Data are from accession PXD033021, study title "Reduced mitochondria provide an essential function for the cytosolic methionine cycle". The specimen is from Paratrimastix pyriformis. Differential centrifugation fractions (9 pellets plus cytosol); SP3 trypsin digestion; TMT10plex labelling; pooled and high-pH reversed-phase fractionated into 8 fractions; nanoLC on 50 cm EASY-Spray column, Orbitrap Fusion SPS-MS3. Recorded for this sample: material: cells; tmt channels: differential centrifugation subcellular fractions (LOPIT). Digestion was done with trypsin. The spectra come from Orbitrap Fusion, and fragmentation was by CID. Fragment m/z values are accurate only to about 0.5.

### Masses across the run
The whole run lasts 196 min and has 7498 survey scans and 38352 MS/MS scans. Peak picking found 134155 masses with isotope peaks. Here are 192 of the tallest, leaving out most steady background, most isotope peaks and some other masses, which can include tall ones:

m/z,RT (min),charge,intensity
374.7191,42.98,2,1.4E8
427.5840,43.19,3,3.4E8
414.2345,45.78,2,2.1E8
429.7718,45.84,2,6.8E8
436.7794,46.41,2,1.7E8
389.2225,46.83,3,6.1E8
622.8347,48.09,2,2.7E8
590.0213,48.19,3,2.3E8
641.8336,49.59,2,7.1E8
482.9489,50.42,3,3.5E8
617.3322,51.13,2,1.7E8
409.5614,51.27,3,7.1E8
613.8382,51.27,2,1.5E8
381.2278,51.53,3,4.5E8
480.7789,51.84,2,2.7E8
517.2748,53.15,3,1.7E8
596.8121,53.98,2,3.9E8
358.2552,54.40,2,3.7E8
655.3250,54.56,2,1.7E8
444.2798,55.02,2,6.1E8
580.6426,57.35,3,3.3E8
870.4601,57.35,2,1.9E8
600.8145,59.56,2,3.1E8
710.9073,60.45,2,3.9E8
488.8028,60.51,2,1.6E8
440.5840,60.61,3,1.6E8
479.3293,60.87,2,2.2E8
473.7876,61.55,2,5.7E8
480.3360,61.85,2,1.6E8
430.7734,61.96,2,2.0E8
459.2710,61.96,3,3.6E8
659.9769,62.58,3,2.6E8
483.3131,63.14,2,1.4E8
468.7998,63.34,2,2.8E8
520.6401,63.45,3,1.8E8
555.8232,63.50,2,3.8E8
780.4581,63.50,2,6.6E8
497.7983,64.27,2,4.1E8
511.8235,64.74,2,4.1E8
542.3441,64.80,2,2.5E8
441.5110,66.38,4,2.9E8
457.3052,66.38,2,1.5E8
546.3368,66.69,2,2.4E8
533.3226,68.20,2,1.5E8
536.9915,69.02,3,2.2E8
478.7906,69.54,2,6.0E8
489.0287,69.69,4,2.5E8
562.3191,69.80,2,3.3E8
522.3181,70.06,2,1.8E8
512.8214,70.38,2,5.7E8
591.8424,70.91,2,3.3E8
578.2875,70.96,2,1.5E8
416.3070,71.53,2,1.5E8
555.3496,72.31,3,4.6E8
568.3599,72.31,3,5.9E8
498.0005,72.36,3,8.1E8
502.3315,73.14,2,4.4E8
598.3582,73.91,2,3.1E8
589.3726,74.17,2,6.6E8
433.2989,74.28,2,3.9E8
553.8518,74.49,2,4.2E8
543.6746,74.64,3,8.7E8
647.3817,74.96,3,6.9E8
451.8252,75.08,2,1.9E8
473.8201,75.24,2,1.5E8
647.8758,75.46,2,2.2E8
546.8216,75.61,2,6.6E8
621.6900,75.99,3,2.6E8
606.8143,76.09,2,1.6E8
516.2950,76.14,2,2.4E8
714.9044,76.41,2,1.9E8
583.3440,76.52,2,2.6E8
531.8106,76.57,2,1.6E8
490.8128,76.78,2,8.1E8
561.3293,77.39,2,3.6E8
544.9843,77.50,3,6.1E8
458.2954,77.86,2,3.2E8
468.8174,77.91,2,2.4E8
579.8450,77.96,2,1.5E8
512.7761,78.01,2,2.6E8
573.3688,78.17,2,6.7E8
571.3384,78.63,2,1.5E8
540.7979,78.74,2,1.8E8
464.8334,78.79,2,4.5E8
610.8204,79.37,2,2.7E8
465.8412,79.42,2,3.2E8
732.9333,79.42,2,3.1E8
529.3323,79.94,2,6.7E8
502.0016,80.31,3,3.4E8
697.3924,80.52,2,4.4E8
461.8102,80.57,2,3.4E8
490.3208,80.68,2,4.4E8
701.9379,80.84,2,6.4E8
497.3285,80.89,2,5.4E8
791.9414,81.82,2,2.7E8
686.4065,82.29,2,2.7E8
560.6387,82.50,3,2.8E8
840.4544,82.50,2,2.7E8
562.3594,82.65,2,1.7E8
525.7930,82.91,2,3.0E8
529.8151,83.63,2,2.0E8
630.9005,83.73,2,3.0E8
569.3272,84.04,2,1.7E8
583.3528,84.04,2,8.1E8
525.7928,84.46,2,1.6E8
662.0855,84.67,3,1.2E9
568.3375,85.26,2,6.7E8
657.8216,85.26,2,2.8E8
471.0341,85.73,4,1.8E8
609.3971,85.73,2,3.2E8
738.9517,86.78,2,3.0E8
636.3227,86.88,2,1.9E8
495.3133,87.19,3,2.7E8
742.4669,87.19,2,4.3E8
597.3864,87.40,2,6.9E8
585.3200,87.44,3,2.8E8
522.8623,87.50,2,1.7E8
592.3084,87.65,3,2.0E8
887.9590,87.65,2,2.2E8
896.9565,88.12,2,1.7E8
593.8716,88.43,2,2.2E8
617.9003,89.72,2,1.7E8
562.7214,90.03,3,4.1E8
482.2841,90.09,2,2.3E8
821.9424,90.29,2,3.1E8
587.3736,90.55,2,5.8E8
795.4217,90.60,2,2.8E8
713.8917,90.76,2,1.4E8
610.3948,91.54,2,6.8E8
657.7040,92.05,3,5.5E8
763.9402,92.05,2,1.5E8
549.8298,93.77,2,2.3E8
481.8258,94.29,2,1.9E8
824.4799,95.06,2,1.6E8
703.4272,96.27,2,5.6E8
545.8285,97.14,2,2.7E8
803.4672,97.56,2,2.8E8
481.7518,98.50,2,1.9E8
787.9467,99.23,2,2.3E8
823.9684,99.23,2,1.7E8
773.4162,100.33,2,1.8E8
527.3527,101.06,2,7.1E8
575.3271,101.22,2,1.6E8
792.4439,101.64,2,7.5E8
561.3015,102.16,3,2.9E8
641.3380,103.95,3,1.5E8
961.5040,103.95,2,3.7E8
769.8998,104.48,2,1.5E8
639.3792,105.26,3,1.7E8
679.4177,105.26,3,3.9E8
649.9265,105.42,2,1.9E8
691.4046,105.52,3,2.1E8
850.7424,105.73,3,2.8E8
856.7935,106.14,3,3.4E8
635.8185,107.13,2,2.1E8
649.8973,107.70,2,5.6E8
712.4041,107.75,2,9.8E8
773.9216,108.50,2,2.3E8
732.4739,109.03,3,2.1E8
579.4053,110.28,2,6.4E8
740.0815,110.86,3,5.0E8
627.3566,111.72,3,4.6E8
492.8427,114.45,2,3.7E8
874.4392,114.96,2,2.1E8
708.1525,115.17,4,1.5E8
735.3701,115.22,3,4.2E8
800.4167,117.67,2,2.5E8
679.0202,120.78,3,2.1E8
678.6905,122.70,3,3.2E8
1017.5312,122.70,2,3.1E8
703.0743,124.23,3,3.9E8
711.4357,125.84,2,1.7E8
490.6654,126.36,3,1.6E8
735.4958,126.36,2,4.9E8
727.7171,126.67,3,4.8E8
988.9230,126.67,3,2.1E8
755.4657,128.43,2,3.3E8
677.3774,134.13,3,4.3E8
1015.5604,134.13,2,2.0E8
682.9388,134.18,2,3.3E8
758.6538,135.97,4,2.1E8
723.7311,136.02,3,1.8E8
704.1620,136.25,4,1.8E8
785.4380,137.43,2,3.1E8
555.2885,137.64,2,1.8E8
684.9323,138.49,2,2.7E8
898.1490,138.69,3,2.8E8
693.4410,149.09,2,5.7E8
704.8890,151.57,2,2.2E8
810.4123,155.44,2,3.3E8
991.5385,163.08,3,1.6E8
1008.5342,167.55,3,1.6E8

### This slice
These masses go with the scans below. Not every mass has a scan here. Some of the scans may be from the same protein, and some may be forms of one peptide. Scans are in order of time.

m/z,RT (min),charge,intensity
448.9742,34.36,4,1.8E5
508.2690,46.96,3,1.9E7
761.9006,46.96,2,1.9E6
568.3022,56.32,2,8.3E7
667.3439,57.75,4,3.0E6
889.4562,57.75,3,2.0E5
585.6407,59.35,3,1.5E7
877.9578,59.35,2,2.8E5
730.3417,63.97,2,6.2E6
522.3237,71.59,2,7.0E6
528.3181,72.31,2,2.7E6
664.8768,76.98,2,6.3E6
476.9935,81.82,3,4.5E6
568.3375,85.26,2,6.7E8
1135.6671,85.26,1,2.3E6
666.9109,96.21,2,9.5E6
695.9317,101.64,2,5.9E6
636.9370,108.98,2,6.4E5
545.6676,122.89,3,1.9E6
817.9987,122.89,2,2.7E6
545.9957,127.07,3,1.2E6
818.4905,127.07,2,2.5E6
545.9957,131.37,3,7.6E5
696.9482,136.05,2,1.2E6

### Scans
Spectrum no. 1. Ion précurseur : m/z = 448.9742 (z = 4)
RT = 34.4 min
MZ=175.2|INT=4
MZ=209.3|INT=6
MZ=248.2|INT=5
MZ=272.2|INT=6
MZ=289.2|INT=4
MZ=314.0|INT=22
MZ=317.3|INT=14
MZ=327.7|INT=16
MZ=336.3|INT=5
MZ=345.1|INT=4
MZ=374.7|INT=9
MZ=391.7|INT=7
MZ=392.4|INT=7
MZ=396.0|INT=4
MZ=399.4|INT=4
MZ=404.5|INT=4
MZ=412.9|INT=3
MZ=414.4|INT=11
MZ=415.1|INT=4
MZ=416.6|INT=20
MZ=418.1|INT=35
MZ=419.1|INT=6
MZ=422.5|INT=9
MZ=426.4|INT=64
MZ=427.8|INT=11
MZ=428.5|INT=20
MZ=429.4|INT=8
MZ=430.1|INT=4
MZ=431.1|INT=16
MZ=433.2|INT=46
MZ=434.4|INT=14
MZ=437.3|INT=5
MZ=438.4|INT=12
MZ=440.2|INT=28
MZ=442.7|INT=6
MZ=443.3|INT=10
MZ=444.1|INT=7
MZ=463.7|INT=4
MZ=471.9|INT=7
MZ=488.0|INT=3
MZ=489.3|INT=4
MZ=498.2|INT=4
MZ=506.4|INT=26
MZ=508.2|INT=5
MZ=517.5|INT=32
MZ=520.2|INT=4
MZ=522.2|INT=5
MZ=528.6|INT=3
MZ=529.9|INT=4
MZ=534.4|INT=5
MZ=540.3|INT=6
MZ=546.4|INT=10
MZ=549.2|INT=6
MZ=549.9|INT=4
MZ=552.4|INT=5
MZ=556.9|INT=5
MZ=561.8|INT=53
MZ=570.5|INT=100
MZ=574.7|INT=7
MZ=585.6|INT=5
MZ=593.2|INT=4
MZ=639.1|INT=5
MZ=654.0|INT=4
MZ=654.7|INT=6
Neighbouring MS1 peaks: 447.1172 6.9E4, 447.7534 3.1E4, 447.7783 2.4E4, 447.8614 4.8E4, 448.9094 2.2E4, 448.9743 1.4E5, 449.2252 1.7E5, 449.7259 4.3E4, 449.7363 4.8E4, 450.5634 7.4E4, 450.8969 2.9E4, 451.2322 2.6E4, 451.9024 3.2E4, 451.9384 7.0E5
Plausible peptides: {"(+229.16)-SEAHQC(+57.02)PYYRPR": 0.90}
Annotation: 175.2 (y1), 272.2 (y2), 428.5 (y3), 426.4 (y6(2+)), 506.4 (y7(2+)), 570.5 (y8(2+)), 317.3 (b1), 517.5 (b3), 327.7 (b4(2+)), 429.4 (y3 iso1)

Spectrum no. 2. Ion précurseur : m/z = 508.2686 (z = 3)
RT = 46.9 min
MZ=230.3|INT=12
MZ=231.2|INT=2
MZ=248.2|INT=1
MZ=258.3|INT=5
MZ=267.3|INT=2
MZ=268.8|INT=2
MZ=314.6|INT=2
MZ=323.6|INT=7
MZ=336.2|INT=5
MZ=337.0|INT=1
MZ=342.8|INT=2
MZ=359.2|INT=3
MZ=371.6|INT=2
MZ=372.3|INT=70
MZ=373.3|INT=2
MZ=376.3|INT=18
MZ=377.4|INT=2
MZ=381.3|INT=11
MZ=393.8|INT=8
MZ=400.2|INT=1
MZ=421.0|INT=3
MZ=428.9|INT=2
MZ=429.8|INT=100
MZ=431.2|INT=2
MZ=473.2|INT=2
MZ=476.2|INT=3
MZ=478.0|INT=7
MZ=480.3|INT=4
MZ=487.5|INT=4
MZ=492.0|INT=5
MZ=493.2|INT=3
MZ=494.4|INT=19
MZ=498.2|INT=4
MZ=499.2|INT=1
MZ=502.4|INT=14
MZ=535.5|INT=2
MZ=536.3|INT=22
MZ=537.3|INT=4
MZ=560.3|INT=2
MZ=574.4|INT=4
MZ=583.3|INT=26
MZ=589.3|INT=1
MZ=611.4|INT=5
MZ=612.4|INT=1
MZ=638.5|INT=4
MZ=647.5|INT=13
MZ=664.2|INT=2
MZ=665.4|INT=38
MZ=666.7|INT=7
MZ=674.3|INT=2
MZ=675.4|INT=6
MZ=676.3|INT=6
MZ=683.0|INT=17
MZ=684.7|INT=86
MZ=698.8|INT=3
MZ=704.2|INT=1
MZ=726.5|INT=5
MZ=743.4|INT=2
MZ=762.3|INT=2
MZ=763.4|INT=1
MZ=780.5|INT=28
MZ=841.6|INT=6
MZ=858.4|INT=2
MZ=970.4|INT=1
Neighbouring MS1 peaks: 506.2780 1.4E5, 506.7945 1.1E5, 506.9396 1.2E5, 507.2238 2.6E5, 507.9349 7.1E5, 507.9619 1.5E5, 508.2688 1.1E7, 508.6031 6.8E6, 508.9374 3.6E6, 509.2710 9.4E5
Plausible peptides: {"(+229.16)-ERLDDEC(+57.02)K(+229.16)": 0.99}
Annotation: 376.3 (y1), 536.3 (y2), 665.4 (y3), 780.5 (y4), 583.3 (y7(2+)), 258.3 (b2(2+)), 372.3 (b4(2+)), 858.4 (b5), 429.8 (b5(2+)), 494.4 (b6(2+)), 647.5 (y3-H2O), 498.2 (b2-NH3), 611.4 (b3-NH3), 502.4 (precursor-H2O(3+)), 377.4 (y1 iso1), 499.2 (b2-NH3 iso1), 537.3 (y2 iso1), 612.4 (b3-NH3 iso1)

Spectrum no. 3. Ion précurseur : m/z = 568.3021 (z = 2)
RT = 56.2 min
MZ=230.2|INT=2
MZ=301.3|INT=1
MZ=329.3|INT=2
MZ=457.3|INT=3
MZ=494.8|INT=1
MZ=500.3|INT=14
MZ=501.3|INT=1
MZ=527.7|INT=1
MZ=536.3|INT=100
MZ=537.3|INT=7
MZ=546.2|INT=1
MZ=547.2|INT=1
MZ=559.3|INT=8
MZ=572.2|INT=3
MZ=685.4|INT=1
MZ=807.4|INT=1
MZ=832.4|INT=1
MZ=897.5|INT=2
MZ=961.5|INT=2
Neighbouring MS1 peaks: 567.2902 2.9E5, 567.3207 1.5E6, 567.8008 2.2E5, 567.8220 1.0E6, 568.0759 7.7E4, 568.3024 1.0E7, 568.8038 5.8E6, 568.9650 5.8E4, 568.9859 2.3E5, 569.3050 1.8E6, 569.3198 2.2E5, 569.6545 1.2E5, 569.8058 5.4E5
Plausible peptides: {"(+229.16)-VQDLM(+15.99)ER": 0.90}
Annotation: 329.3 (b1), 457.3 (b2), 572.2 (b3), 685.4 (b4), 832.4 (b5), 961.5 (b6), 559.3 (precursor-H2O(2+))

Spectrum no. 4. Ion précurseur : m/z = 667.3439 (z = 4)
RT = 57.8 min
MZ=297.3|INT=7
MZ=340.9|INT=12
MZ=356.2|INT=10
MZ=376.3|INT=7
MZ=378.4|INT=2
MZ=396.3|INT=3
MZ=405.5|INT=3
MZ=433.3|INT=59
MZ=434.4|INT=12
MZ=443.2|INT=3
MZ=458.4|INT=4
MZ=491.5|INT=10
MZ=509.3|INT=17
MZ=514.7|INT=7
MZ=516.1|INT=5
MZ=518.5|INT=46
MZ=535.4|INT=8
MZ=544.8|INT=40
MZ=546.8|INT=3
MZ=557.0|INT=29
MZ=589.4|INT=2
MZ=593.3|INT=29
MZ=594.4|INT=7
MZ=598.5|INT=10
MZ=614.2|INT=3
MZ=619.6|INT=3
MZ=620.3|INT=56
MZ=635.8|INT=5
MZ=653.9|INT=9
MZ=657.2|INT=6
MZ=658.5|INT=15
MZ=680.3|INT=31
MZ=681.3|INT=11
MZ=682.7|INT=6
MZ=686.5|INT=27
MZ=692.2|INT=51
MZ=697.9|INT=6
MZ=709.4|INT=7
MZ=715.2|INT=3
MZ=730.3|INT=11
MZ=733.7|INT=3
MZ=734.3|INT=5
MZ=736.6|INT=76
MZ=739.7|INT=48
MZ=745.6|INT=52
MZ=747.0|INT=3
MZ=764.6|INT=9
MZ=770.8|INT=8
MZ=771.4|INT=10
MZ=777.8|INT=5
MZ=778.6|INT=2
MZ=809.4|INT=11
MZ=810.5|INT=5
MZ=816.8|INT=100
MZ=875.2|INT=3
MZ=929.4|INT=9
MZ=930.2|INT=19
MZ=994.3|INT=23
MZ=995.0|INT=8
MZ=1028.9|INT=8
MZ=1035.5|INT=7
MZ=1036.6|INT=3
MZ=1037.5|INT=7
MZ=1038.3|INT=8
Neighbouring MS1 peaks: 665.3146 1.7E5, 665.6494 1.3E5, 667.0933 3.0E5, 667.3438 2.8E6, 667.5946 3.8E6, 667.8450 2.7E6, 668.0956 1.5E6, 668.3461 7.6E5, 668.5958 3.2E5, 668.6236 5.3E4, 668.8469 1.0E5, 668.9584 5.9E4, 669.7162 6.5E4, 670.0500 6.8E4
Plausible peptides: {"(+229.16)-THTGEK(+229.16)PYVC(+57.02)PEESC(+57.02)GK(+229.16)": 0.99}
Annotation: 376.3 (y1), 433.3 (y2), 593.3 (y3), 680.3 (y4), 340.9 (y4(2+)), 809.4 (y5), 1035.5 (y7), 518.5 (y7(2+)), 598.5 (y8(2+)), 777.8 (y11(2+)), 557.0 (b6(2+)), 736.6 (b9(2+)), 491.5 (b9(3+)), 816.8 (b10(2+)), 544.8 (b10(3+)), 929.4 (b12(2+)), 620.3 (b12(3+)), 994.3 (b13(2+)), 692.2 (b14(3+)), 745.6 (b15(3+)), 764.6 (b16(3+)), 434.4 (y2 iso1), 594.4 (y3 iso1), 681.3 (y4 iso1), 810.5 (y5 iso1), 1036.6 (y7 iso1)

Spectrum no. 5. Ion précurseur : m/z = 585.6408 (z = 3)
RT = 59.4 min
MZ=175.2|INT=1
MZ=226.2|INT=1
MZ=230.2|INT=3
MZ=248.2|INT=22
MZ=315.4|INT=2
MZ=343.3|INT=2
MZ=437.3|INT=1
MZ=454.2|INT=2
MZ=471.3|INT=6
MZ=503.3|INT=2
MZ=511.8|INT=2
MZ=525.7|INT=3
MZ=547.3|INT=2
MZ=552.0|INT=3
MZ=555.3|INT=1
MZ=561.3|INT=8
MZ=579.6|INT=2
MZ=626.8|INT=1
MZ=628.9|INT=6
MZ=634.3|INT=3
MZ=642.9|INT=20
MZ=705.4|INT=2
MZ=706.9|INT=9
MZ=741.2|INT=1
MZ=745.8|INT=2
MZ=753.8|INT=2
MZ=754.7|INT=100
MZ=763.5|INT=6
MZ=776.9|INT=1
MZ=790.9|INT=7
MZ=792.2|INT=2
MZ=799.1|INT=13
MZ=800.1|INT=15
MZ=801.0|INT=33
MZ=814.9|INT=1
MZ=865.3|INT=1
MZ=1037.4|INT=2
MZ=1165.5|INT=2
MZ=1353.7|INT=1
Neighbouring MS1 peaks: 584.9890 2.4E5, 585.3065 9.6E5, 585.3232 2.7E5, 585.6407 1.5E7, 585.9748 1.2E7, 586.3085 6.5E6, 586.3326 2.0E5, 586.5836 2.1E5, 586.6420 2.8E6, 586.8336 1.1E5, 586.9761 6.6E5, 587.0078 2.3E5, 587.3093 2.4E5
Plausible peptides: {"(+229.16)-LC(+57.02)AAPPGPAGSSPTSR": 0.90}
Annotation: 547.3 (y5), 634.3 (y6), 706.9 (y15(2+)), 503.3 (b2), 561.3 (b10(2+)), 790.9 (b15(2+)), 579.6 (precursor-H2O(3+))

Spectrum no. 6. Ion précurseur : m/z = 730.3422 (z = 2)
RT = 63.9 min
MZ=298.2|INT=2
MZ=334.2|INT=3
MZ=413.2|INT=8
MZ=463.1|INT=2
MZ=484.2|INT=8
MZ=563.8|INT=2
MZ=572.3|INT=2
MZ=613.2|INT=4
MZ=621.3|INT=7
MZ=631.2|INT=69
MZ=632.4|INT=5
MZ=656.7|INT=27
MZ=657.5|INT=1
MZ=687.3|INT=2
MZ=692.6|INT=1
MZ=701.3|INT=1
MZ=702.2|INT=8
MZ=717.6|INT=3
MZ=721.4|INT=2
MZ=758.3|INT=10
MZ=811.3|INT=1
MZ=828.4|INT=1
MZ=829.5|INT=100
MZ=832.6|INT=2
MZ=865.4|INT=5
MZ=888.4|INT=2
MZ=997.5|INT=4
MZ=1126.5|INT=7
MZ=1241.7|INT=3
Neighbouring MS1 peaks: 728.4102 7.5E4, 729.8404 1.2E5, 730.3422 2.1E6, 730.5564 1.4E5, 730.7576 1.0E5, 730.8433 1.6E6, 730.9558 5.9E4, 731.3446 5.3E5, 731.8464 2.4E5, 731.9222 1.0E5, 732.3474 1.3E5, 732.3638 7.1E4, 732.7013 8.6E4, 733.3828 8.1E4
Plausible peptides: {"(+229.16)-AAAEDAAPAEDAE": 0.99}
Annotation: 334.2 (y3), 463.1 (y4), 631.2 (y6), 702.2 (y7), 572.3 (b4), 687.3 (b5), 758.3 (b6), 829.5 (b7), 997.5 (b9), 1126.5 (b10), 1241.7 (b11), 613.2 (y6-H2O), 721.4 (precursor-H2O(2+)), 632.4 (y6 iso1)

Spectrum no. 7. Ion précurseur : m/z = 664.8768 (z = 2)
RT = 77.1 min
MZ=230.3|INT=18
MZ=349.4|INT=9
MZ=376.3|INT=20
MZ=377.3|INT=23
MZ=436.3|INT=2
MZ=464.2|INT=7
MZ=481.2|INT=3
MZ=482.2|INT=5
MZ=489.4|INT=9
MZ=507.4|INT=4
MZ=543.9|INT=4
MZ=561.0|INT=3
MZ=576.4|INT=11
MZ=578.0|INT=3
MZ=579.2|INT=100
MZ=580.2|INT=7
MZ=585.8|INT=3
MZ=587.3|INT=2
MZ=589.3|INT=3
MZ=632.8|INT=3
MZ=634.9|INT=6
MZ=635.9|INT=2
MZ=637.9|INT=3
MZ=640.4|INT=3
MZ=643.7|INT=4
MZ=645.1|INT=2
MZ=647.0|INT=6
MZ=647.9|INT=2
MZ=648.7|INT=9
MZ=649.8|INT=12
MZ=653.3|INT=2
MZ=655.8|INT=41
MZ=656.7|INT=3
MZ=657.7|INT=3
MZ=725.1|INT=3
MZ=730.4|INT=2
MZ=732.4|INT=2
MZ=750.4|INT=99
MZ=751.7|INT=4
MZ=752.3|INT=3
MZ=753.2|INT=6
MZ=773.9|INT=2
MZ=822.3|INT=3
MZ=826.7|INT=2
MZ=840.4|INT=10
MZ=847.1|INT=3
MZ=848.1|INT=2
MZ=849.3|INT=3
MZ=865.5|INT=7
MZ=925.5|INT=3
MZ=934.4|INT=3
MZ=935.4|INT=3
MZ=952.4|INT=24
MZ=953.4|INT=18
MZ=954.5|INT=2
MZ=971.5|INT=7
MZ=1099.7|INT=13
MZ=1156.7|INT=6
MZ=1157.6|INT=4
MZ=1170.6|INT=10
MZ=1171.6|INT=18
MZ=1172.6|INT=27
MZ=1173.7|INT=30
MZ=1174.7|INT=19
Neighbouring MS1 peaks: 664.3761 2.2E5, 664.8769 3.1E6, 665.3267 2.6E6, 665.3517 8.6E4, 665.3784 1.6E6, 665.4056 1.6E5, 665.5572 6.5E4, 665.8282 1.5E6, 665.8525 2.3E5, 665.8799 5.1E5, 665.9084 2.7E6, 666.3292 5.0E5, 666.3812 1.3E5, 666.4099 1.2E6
Plausible peptides: {"(+229.16)-FSDSSSLK(+229.16)": 0.99}
Annotation: 376.3 (y1), 489.4 (y2), 576.4 (y3), 750.4 (y5), 865.5 (y6), 952.4 (y7), 377.3 (b1), 464.2 (b2), 579.2 (b3), 753.2 (b5), 840.4 (b6), 732.4 (y5-H2O), 934.4 (y7-H2O), 822.3 (b6-H2O), 349.4 (a1), 436.3 (a2), 655.8 (precursor-H2O(2+)), 580.2 (b3 iso1)

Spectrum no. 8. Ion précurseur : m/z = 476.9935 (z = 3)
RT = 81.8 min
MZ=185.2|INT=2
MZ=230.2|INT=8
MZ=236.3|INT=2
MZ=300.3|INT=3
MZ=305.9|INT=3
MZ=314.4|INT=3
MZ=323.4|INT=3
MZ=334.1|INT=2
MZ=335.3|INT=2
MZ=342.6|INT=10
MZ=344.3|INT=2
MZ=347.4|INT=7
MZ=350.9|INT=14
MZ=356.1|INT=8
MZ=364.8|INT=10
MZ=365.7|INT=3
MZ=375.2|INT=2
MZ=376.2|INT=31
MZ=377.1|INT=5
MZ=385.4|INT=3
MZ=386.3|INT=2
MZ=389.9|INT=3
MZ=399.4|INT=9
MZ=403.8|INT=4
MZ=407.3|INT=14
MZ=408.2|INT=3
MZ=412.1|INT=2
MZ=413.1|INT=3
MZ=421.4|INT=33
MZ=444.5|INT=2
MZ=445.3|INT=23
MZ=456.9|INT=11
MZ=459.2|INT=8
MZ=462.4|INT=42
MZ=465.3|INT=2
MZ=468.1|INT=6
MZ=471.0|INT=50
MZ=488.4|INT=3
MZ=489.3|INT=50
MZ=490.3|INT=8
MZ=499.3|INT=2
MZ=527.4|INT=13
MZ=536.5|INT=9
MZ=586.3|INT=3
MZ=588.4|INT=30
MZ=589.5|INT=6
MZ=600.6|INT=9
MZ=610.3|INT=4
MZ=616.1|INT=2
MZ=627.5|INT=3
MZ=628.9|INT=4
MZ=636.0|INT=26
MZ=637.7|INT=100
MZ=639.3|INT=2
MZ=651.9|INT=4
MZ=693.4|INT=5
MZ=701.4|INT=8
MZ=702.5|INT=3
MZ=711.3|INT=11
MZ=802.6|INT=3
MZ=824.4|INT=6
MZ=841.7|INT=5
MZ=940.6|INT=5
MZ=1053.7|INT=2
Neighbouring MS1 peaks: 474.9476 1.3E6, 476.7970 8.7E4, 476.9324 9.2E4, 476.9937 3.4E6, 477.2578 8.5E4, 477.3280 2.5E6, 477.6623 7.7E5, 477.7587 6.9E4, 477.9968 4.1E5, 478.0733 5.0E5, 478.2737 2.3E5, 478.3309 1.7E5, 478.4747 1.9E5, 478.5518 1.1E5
Plausible peptides: {"(+229.16)-RLQTLVLK(+229.16)": 0.99}
Annotation: 376.2 (y1), 489.3 (y2), 588.4 (y3), 701.4 (y4), 802.6 (y5), 499.3 (b2), 627.5 (b3), 314.4 (b3(2+)), 364.8 (b4(2+)), 841.7 (b5), 421.4 (b5(2+)), 940.6 (b6), 1053.7 (b7), 527.4 (b7(2+)), 456.9 (y6-H2O(2+)), 610.3 (b3-NH3), 377.1 (y1 iso1), 490.3 (y2 iso1), 589.5 (y3 iso1), 702.5 (y4 iso1)

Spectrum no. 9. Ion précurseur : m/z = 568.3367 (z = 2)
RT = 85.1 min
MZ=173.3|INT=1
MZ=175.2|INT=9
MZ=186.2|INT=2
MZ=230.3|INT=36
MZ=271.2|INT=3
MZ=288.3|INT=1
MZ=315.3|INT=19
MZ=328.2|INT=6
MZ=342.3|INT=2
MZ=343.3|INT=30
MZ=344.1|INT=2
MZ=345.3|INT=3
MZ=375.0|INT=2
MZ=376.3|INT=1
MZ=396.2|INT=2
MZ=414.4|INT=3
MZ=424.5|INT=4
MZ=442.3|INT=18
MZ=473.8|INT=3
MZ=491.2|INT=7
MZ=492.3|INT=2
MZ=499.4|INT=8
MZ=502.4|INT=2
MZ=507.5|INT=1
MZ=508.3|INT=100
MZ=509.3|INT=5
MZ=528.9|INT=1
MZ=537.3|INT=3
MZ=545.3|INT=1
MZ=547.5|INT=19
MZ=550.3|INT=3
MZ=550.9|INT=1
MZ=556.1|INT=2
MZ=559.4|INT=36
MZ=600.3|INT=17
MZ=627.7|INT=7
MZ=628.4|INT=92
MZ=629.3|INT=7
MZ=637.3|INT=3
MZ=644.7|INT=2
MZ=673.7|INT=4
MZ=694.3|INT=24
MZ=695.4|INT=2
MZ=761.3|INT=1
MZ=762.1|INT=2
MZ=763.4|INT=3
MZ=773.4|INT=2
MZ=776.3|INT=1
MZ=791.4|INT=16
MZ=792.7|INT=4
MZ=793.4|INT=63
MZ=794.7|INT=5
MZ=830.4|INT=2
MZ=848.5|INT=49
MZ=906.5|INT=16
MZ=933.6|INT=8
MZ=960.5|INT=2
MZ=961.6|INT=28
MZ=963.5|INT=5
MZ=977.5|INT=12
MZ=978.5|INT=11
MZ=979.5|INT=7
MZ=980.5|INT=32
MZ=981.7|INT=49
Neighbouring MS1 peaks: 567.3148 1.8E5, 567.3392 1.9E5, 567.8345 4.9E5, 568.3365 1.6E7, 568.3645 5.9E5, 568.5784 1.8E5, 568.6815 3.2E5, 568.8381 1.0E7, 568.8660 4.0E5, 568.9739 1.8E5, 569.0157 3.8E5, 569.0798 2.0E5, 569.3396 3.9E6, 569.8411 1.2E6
Plausible peptides: {"(+229.16)-IVGEYGLR": 0.99}
Annotation: 175.2 (y1), 345.3 (y3), 508.3 (y4), 637.3 (y5), 694.3 (y6), 793.4 (y7), 343.3 (b1), 442.3 (b2), 499.4 (b3), 628.4 (b4), 791.4 (b5), 848.5 (b6), 961.6 (b7), 271.2 (y2-NH3), 328.2 (y3-NH3), 491.2 (y4-NH3), 315.3 (a1), 414.4 (a2), 600.3 (a4), 763.4 (a5), 933.6 (a7), 559.4 (precursor-H2O(2+)), 492.3 (y4-NH3 iso1), 509.3 (y4 iso1), 629.3 (b4 iso1), 695.4 (y6 iso1)

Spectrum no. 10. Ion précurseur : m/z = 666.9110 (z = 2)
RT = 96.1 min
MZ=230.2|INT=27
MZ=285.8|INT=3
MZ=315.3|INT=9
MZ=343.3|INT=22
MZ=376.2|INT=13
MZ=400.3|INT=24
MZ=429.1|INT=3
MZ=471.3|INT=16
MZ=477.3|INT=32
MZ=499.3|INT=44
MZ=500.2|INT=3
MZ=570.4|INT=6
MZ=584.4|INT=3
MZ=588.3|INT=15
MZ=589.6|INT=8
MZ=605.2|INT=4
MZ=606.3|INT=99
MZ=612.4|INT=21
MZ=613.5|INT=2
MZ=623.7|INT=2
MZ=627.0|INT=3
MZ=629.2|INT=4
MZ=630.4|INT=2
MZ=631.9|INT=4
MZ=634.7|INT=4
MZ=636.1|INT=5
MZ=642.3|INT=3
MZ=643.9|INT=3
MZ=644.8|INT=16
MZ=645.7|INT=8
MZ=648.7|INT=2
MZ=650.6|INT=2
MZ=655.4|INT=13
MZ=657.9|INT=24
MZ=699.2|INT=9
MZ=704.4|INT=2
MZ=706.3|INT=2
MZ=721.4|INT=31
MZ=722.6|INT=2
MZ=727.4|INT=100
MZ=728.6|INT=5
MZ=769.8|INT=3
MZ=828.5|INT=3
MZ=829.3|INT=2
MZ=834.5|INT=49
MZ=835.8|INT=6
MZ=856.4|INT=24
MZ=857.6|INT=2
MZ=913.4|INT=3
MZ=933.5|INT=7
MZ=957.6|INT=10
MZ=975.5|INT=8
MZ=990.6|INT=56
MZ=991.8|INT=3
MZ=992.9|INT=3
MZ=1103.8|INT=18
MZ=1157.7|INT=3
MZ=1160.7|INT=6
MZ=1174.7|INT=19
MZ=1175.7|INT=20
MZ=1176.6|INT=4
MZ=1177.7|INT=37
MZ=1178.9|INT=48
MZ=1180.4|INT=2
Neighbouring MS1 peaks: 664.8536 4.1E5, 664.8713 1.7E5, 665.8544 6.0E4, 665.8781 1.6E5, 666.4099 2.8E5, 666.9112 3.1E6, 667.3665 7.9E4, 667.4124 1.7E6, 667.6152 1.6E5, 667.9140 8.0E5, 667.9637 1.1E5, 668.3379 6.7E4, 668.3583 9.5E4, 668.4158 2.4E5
Plausible peptides: {"(+229.16)-LGVLDETK(+229.16)": 0.99}
Annotation: 376.2 (y1), 477.3 (y2), 606.3 (y3), 721.4 (y4), 834.5 (y5), 933.5 (y6), 990.6 (y7), 343.3 (b1), 400.3 (b2), 499.3 (b3), 612.4 (b4), 727.4 (b5), 856.4 (b6), 957.6 (b7), 588.3 (y3-H2O), 704.4 (y4-NH3), 315.3 (a1), 471.3 (a3), 584.4 (a4), 828.5 (a6), 657.9 (precursor-H2O(2+)), 500.2 (b3 iso1), 613.5 (b4 iso1), 722.6 (y4 iso1), 728.6 (b5 iso1), 857.6 (b6 iso1), 991.8 (y7 iso1)

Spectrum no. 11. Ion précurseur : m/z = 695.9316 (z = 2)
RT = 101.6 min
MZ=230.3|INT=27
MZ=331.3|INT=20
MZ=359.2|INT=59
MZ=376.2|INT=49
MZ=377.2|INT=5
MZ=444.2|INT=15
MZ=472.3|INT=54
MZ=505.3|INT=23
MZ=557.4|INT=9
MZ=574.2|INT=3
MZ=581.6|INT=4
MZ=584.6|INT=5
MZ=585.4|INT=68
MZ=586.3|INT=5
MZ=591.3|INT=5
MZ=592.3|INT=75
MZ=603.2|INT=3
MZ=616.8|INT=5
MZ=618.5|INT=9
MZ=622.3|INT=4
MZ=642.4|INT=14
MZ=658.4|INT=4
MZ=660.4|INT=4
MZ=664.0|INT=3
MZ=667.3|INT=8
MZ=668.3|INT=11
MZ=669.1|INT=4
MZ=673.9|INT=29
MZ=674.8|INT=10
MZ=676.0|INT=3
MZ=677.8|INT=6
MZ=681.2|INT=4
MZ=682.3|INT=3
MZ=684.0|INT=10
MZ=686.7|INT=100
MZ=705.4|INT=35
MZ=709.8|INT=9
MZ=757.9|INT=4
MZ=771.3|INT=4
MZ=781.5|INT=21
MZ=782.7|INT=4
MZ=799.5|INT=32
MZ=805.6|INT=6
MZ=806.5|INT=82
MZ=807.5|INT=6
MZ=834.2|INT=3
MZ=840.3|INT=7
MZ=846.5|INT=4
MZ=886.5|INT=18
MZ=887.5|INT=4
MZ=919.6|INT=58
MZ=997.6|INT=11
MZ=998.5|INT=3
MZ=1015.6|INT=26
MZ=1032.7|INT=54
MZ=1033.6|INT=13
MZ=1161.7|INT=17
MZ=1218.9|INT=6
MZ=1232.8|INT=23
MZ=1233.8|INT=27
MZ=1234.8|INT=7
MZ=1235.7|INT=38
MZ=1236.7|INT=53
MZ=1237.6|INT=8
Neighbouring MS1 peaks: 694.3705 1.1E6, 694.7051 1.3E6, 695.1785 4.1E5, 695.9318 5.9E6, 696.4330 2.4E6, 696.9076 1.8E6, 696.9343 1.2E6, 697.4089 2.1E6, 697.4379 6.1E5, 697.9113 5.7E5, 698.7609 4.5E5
Plausible peptides: {"(+229.16)-ELLTLSEK(+229.16)": 0.99}
Annotation: 376.2 (y1), 505.3 (y2), 592.3 (y3), 705.4 (y4), 806.5 (y5), 919.6 (y6), 1032.7 (y7), 359.2 (b1), 472.3 (b2), 585.4 (b3), 799.5 (b5), 886.5 (b6), 1015.6 (b7), 781.5 (b5-H2O), 997.6 (b7-H2O), 331.3 (a1), 444.2 (a2), 557.4 (a3), 658.4 (a4), 686.7 (precursor-H2O(2+)), 377.2 (y1 iso1), 586.3 (b3 iso1), 782.7 (b5-H2O iso1), 807.5 (y5 iso1), 887.5 (b6 iso1), 998.5 (b7-H2O iso1), 1033.6 (y7 iso1)

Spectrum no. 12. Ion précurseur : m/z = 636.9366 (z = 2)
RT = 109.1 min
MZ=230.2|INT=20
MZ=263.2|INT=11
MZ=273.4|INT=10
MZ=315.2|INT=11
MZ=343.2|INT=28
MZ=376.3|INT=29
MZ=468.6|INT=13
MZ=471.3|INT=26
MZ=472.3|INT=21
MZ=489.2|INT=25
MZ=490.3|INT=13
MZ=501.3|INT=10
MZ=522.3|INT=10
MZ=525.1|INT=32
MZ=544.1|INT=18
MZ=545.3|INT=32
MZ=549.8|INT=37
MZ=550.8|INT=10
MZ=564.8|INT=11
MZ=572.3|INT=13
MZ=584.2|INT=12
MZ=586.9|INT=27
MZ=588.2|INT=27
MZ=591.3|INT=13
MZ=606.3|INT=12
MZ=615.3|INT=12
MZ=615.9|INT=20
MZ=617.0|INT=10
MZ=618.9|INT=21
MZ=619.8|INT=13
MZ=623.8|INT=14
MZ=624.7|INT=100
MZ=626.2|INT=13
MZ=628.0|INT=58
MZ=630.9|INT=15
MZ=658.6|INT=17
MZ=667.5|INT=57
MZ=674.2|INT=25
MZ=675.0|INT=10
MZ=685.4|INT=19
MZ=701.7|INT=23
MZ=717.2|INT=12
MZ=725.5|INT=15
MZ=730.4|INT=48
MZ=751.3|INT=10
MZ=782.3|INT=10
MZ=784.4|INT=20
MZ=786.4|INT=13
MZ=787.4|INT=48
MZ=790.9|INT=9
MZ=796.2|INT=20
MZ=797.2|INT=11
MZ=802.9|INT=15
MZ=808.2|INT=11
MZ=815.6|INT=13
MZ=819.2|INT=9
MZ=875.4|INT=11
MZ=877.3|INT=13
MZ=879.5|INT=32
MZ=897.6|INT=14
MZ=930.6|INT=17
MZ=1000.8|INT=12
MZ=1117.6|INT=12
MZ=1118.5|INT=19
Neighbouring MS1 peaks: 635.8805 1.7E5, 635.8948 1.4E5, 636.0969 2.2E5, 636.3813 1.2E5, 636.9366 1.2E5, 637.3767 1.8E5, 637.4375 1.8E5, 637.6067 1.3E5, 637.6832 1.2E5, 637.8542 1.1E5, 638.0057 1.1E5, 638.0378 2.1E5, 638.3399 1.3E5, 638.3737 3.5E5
Compared with scan 8, the neutral mass is about 156.10 Da lighter. Shared peaks include scan 8's y1 and y2. Shifted by that mass: that scan's b2 to 343.2 (b1 here), b3 to 471.3 (b2 here), b5 to 685.4 (b4 here), b6 to 784.4 (b5 here), b7 to 897.6 (b6 here).
Plausible peptides: {"(+229.16)-LQTLVLK(+229.16)": 0.99}
Annotation: 376.3 (y1), 489.2 (y2), 930.6 (y6), 343.2 (b1), 471.3 (b2), 572.3 (b3), 685.4 (b4), 784.4 (b5), 897.6 (b6), 667.5 (b4-H2O), 879.5 (b6-H2O), 315.2 (a1), 628.0 (precursor-H2O(2+))

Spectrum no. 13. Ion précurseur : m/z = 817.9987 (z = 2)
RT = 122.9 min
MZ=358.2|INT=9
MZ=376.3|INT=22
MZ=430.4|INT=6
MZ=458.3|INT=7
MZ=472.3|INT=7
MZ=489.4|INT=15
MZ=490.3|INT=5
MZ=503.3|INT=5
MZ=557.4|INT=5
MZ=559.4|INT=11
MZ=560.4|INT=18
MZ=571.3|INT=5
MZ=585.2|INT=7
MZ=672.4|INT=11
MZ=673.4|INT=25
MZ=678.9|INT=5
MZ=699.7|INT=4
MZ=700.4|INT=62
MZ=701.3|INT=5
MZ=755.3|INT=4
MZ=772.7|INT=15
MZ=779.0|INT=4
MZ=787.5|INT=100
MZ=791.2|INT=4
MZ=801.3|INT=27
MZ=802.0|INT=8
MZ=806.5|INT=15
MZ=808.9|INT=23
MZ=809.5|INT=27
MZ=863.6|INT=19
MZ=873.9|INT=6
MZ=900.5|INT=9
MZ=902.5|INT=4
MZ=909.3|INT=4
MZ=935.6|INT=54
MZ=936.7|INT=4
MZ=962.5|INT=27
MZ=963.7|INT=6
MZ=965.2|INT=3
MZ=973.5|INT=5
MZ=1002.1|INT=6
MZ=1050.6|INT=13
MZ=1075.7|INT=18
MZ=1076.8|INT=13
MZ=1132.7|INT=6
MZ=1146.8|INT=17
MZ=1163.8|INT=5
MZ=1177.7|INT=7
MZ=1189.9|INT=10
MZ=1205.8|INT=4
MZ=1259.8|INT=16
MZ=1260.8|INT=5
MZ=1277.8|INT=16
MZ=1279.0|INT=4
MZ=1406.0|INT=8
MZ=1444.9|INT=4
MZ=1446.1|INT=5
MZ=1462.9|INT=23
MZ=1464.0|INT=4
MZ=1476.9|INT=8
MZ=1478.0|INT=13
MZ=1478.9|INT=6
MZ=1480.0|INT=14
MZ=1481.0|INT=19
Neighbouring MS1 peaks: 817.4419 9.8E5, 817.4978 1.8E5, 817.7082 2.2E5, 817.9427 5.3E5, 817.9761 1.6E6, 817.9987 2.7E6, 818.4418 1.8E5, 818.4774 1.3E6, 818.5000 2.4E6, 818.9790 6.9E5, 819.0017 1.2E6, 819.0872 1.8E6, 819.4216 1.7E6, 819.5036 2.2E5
Plausible peptides: {"(+229.16)-QNLDYVLALK(+229.16)": 0.99}
Annotation: 376.3 (y1), 489.4 (y2), 560.4 (y3), 673.4 (y4), 772.7 (y5), 935.6 (y6), 1050.6 (y7), 1163.8 (y8), 1277.8 (y9), 358.2 (b1), 472.3 (b2), 700.4 (b4), 863.6 (b5), 962.5 (b6), 1075.7 (b7), 1259.8 (b9), 557.4 (a3), 672.4 (a4), 1146.8 (b8 or y8-NH3), 808.9 (precursor-H2O(2+)), 490.3 (y2 iso1), 701.3 (b4 iso1), 936.7 (y6 iso1), 963.7 (b6 iso1), 1076.8 (b7 iso1), 1279.0 (y9 iso1)

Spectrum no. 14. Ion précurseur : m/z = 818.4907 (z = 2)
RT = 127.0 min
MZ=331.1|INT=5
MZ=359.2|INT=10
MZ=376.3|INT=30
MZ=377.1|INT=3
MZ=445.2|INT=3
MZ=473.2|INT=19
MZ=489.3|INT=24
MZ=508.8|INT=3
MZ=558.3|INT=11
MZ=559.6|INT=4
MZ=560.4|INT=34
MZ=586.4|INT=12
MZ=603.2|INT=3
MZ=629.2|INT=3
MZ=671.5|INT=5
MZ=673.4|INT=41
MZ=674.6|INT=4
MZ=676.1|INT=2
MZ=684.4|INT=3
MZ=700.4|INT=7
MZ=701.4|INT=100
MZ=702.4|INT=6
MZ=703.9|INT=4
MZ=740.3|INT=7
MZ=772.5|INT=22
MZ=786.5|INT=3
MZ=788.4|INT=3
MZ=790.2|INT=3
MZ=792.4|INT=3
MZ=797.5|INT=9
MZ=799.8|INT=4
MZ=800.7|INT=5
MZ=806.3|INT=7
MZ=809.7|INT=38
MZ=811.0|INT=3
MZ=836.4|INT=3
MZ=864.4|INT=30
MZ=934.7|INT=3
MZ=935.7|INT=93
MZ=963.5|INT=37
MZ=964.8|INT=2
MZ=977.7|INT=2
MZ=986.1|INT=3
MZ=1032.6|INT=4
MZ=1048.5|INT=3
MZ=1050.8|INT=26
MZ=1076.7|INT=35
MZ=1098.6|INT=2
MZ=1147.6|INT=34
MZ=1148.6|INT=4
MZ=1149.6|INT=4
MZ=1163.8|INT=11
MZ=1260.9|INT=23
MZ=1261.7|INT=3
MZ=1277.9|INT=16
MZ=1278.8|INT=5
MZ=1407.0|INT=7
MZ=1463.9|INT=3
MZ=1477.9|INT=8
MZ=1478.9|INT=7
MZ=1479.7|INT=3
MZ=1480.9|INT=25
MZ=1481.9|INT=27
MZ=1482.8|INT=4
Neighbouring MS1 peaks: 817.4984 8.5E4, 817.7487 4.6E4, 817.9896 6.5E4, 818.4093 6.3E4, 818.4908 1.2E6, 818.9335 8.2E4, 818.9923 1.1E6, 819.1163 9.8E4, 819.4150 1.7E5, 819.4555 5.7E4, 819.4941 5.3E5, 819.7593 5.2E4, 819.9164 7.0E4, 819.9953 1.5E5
Relative to scan 13, this peptide measures about 0.98 Da heavier. Recurring here: that scan's y2, y3, y4, y5, y6, y7, y8 and y9.
Plausible peptides: {"(+229.16)-Q(+0.98)NLDYVLALK(+229.16)": 0.85, "(+229.16)-QN(+0.98)LDYVLALK(+229.16)": 0.15}
Annotation (first sequence): 376.3 (y1), 489.3 (y2), 560.4 (y3), 673.4 (y4), 772.5 (y5), 935.7 (y6), 1050.8 (y7), 1163.8 (y8), 1277.9 (y9), 359.2 (b1), 473.2 (b2), 586.4 (b3), 701.4 (b4), 864.4 (b5), 963.5 (b6), 1076.7 (b7), 1147.6 (b8), 1260.9 (b9), 1032.6 (y7-H2O), 684.4 (b4-NH3), 331.1 (a1), 445.2 (a2), 558.3 (a3), 836.4 (a5), 1048.5 (a7), 809.7 (precursor-H2O(2+)), 377.1 (y1 iso1), 674.6 (y4 iso1), 702.4 (b4 iso1), 1148.6 (b8 iso1), 1261.7 (b9 iso1), 1278.8 (y9 iso1)

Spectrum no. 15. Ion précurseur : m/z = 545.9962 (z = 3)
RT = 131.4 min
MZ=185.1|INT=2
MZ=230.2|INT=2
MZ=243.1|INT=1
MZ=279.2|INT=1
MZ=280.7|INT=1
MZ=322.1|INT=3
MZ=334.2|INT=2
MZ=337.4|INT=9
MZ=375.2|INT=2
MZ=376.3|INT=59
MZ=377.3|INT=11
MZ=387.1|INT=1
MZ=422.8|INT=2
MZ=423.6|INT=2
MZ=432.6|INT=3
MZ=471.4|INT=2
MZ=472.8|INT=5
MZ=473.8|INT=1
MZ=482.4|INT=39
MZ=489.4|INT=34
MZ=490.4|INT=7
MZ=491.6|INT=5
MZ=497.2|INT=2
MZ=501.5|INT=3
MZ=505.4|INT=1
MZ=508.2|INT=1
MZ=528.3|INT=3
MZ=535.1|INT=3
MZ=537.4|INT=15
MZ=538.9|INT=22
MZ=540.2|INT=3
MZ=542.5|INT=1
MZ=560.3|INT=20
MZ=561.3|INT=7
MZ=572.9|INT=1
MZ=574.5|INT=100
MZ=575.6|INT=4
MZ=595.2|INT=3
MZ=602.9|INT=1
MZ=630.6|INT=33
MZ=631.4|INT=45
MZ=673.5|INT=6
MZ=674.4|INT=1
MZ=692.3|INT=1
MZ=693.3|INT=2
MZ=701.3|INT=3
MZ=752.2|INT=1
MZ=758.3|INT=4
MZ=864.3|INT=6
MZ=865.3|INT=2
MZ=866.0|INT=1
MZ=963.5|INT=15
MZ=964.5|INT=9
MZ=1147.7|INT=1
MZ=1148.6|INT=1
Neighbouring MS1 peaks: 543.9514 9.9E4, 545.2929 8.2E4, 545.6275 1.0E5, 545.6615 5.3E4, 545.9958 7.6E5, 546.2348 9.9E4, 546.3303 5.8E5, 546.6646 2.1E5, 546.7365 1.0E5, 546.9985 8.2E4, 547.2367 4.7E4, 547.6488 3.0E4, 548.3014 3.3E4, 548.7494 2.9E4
Same neutral mass as scan 14, in a different charge state, but 4 min later. A modification may sit on another residue here, which would move the fragments between the two sites. Recurring here: scan 14's b4, b5, b6, y1, y2, y3 and y4.
Plausible peptides: {"(+229.16)-QN(+0.98)LDYVLALK(+229.16)": 0.70, "(+229.16)-Q(+0.98)NLDYVLALK(+229.16)": 0.30}
Annotation (first sequence): 376.3 (y1), 489.4 (y2), 560.3 (y3), 673.5 (y4), 337.4 (y4(2+)), 701.3 (b4), 864.3 (b5), 432.6 (b5(2+)), 963.5 (b6), 482.4 (b6(2+)), 538.9 (b7(2+)), 574.5 (b8(2+)), 630.6 (b9(2+)), 423.6 (b5-H2O(2+)), 540.2 (precursor-H2O(3+)), 377.3 (y1 iso1), 490.4 (y2 iso1), 561.3 (y3 iso1), 674.4 (y4 iso1), 865.3 (b5 iso1), 964.5 (b6 iso1)

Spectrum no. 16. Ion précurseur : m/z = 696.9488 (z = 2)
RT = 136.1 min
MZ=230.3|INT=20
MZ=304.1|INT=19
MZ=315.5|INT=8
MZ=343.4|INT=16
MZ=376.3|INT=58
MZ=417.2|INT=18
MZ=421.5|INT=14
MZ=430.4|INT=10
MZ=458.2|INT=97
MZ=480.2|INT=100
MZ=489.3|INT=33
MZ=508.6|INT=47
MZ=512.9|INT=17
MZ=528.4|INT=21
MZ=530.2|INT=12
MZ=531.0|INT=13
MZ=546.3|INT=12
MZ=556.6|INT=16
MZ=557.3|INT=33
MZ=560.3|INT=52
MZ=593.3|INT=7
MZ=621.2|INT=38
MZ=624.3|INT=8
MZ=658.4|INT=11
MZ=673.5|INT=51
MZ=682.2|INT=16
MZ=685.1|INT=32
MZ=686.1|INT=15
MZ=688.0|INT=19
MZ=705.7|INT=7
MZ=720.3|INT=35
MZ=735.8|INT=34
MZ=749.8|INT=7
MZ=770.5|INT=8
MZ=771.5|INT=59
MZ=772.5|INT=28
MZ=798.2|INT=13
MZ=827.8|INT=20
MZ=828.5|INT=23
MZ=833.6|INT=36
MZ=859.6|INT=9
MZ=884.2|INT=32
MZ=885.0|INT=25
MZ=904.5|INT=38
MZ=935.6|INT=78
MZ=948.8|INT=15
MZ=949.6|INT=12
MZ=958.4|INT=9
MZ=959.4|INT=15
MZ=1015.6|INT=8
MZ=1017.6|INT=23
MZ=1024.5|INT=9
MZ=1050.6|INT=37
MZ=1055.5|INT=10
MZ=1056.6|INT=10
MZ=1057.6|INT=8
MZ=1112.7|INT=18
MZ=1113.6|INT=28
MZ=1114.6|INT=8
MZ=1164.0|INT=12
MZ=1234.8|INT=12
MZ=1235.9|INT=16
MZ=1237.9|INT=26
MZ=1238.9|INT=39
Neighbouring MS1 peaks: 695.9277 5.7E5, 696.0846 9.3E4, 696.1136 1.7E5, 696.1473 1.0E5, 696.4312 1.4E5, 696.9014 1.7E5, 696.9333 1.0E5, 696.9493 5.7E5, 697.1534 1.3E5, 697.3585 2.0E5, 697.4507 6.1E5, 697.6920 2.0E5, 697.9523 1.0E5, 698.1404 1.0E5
Relative to scan 13, the neutral mass is about 242.10 Da lighter. Recurring here: that scan's y1, y2, y3, y4, y5, y6 and y7. Moved by the same mass: that scan's b4 to 458.2 (b2 here), b5 to 621.2 (b3 here), b6 to 720.3 (b4 here), b7 to 833.6 (b5 here), b9 to 1017.6 (b7 here).
Plausible peptides: {"(+229.16)-LDYVLALK(+229.16)": 0.99}
Annotation: 376.3 (y1), 489.3 (y2), 560.3 (y3), 673.5 (y4), 772.5 (y5), 935.6 (y6), 1050.6 (y7), 458.2 (b2), 621.2 (b3), 720.3 (b4), 833.6 (b5), 904.5 (b6), 1017.6 (b7), 593.3 (a3), 688.0 (precursor-H2O(2+))

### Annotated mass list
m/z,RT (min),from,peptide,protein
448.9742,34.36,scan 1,(+229.16)-SEAHQC(+57.02)PYYRPR,Zinc finger protein (A0ABQ8UDX1)
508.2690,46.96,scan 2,(+229.16)-ERLDDEC(+57.02)K(+229.16),40S ribosomal protein S9-2 (A0ABQ8UIJ8)
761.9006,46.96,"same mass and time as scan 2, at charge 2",(+229.16)-ERLDDEC(+57.02)K(+229.16),40S ribosomal protein S9-2 (A0ABQ8UIJ8)
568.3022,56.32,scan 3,(+229.16)-VQDLM(+15.99)ER,40S ribosomal protein S9-2 (A0ABQ8UIJ8)
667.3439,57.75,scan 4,(+229.16)-THTGEK(+229.16)PYVC(+57.02)PEESC(+57.02)GK(+229.16),Zinc finger protein (A0ABQ8UDX1)
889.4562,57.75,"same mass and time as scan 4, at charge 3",(+229.16)-THTGEK(+229.16)PYVC(+57.02)PEESC(+57.02)GK(+229.16),Zinc finger protein (A0ABQ8UDX1)
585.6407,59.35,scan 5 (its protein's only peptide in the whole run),(+229.16)-LC(+57.02)AAPPGPAGSSPTSR,non-specific serine/threonine protein kinase (A0ABQ8UF64) (rests on one peptide)
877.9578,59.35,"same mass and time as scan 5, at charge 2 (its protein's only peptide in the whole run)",(+229.16)-LC(+57.02)AAPPGPAGSSPTSR,non-specific serine/threonine protein kinase (A0ABQ8UF64) (rests on one peptide)
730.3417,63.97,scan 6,(+229.16)-AAAEDAAPAEDAE,40S ribosomal protein S9-2 (A0ABQ8UIJ8)
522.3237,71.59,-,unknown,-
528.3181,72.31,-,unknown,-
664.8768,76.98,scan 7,(+229.16)-FSDSSSLK(+229.16),Zinc finger protein (A0ABQ8UDX1)
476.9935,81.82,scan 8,(+229.16)-RLQTLVLK(+229.16),40S ribosomal protein S9-2 (A0ABQ8UIJ8)
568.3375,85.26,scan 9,(+229.16)-IVGEYGLR,40S ribosomal protein S9-2 (A0ABQ8UIJ8)
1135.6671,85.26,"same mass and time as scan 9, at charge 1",(+229.16)-IVGEYGLR,40S ribosomal protein S9-2 (A0ABQ8UIJ8)
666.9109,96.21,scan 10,(+229.16)-LGVLDETK(+229.16),40S ribosomal protein S9-2 (A0ABQ8UIJ8)
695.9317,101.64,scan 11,(+229.16)-ELLTLSEK(+229.16),40S ribosomal protein S9-2 (A0ABQ8UIJ8)
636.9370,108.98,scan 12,(+229.16)-LQTLVLK(+229.16),40S ribosomal protein S9-2 (A0ABQ8UIJ8)
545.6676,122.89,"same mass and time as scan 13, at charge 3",(+229.16)-QNLDYVLALK(+229.16),40S ribosomal protein S9-2 (A0ABQ8UIJ8)
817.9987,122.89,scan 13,(+229.16)-QNLDYVLALK(+229.16),40S ribosomal protein S9-2 (A0ABQ8UIJ8)
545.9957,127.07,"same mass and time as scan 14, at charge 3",(+229.16)-Q(+0.98)NLDYVLALK(+229.16) (site uncertain),40S ribosomal protein S9-2 (A0ABQ8UIJ8)
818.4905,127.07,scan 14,(+229.16)-Q(+0.98)NLDYVLALK(+229.16) (site uncertain),40S ribosomal protein S9-2 (A0ABQ8UIJ8)
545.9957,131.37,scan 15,(+229.16)-QN(+0.98)LDYVLALK(+229.16) (site uncertain),40S ribosomal protein S9-2 (A0ABQ8UIJ8)
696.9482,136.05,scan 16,(+229.16)-LDYVLALK(+229.16),40S ribosomal protein S9-2 (A0ABQ8UIJ8)

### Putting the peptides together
- Scans 1, 4 and 7: 3 peptides of Zinc finger protein (PAPYR_7036, A0ABQ8UDX1). These scans cover residues 147-163, 165-172 and 390-401 of its 635 residues.
- Scans 2, 3, 6, 8, 9, 10, 11, 12, 13, 14, 15 and 16: 10 peptides of 40S ribosomal protein S9-2 (PAPYR_5108, A0ABQ8UIJ8). These scans cover residues 19-34, 55-62, 80-112 and 181-193 of its 193 residues.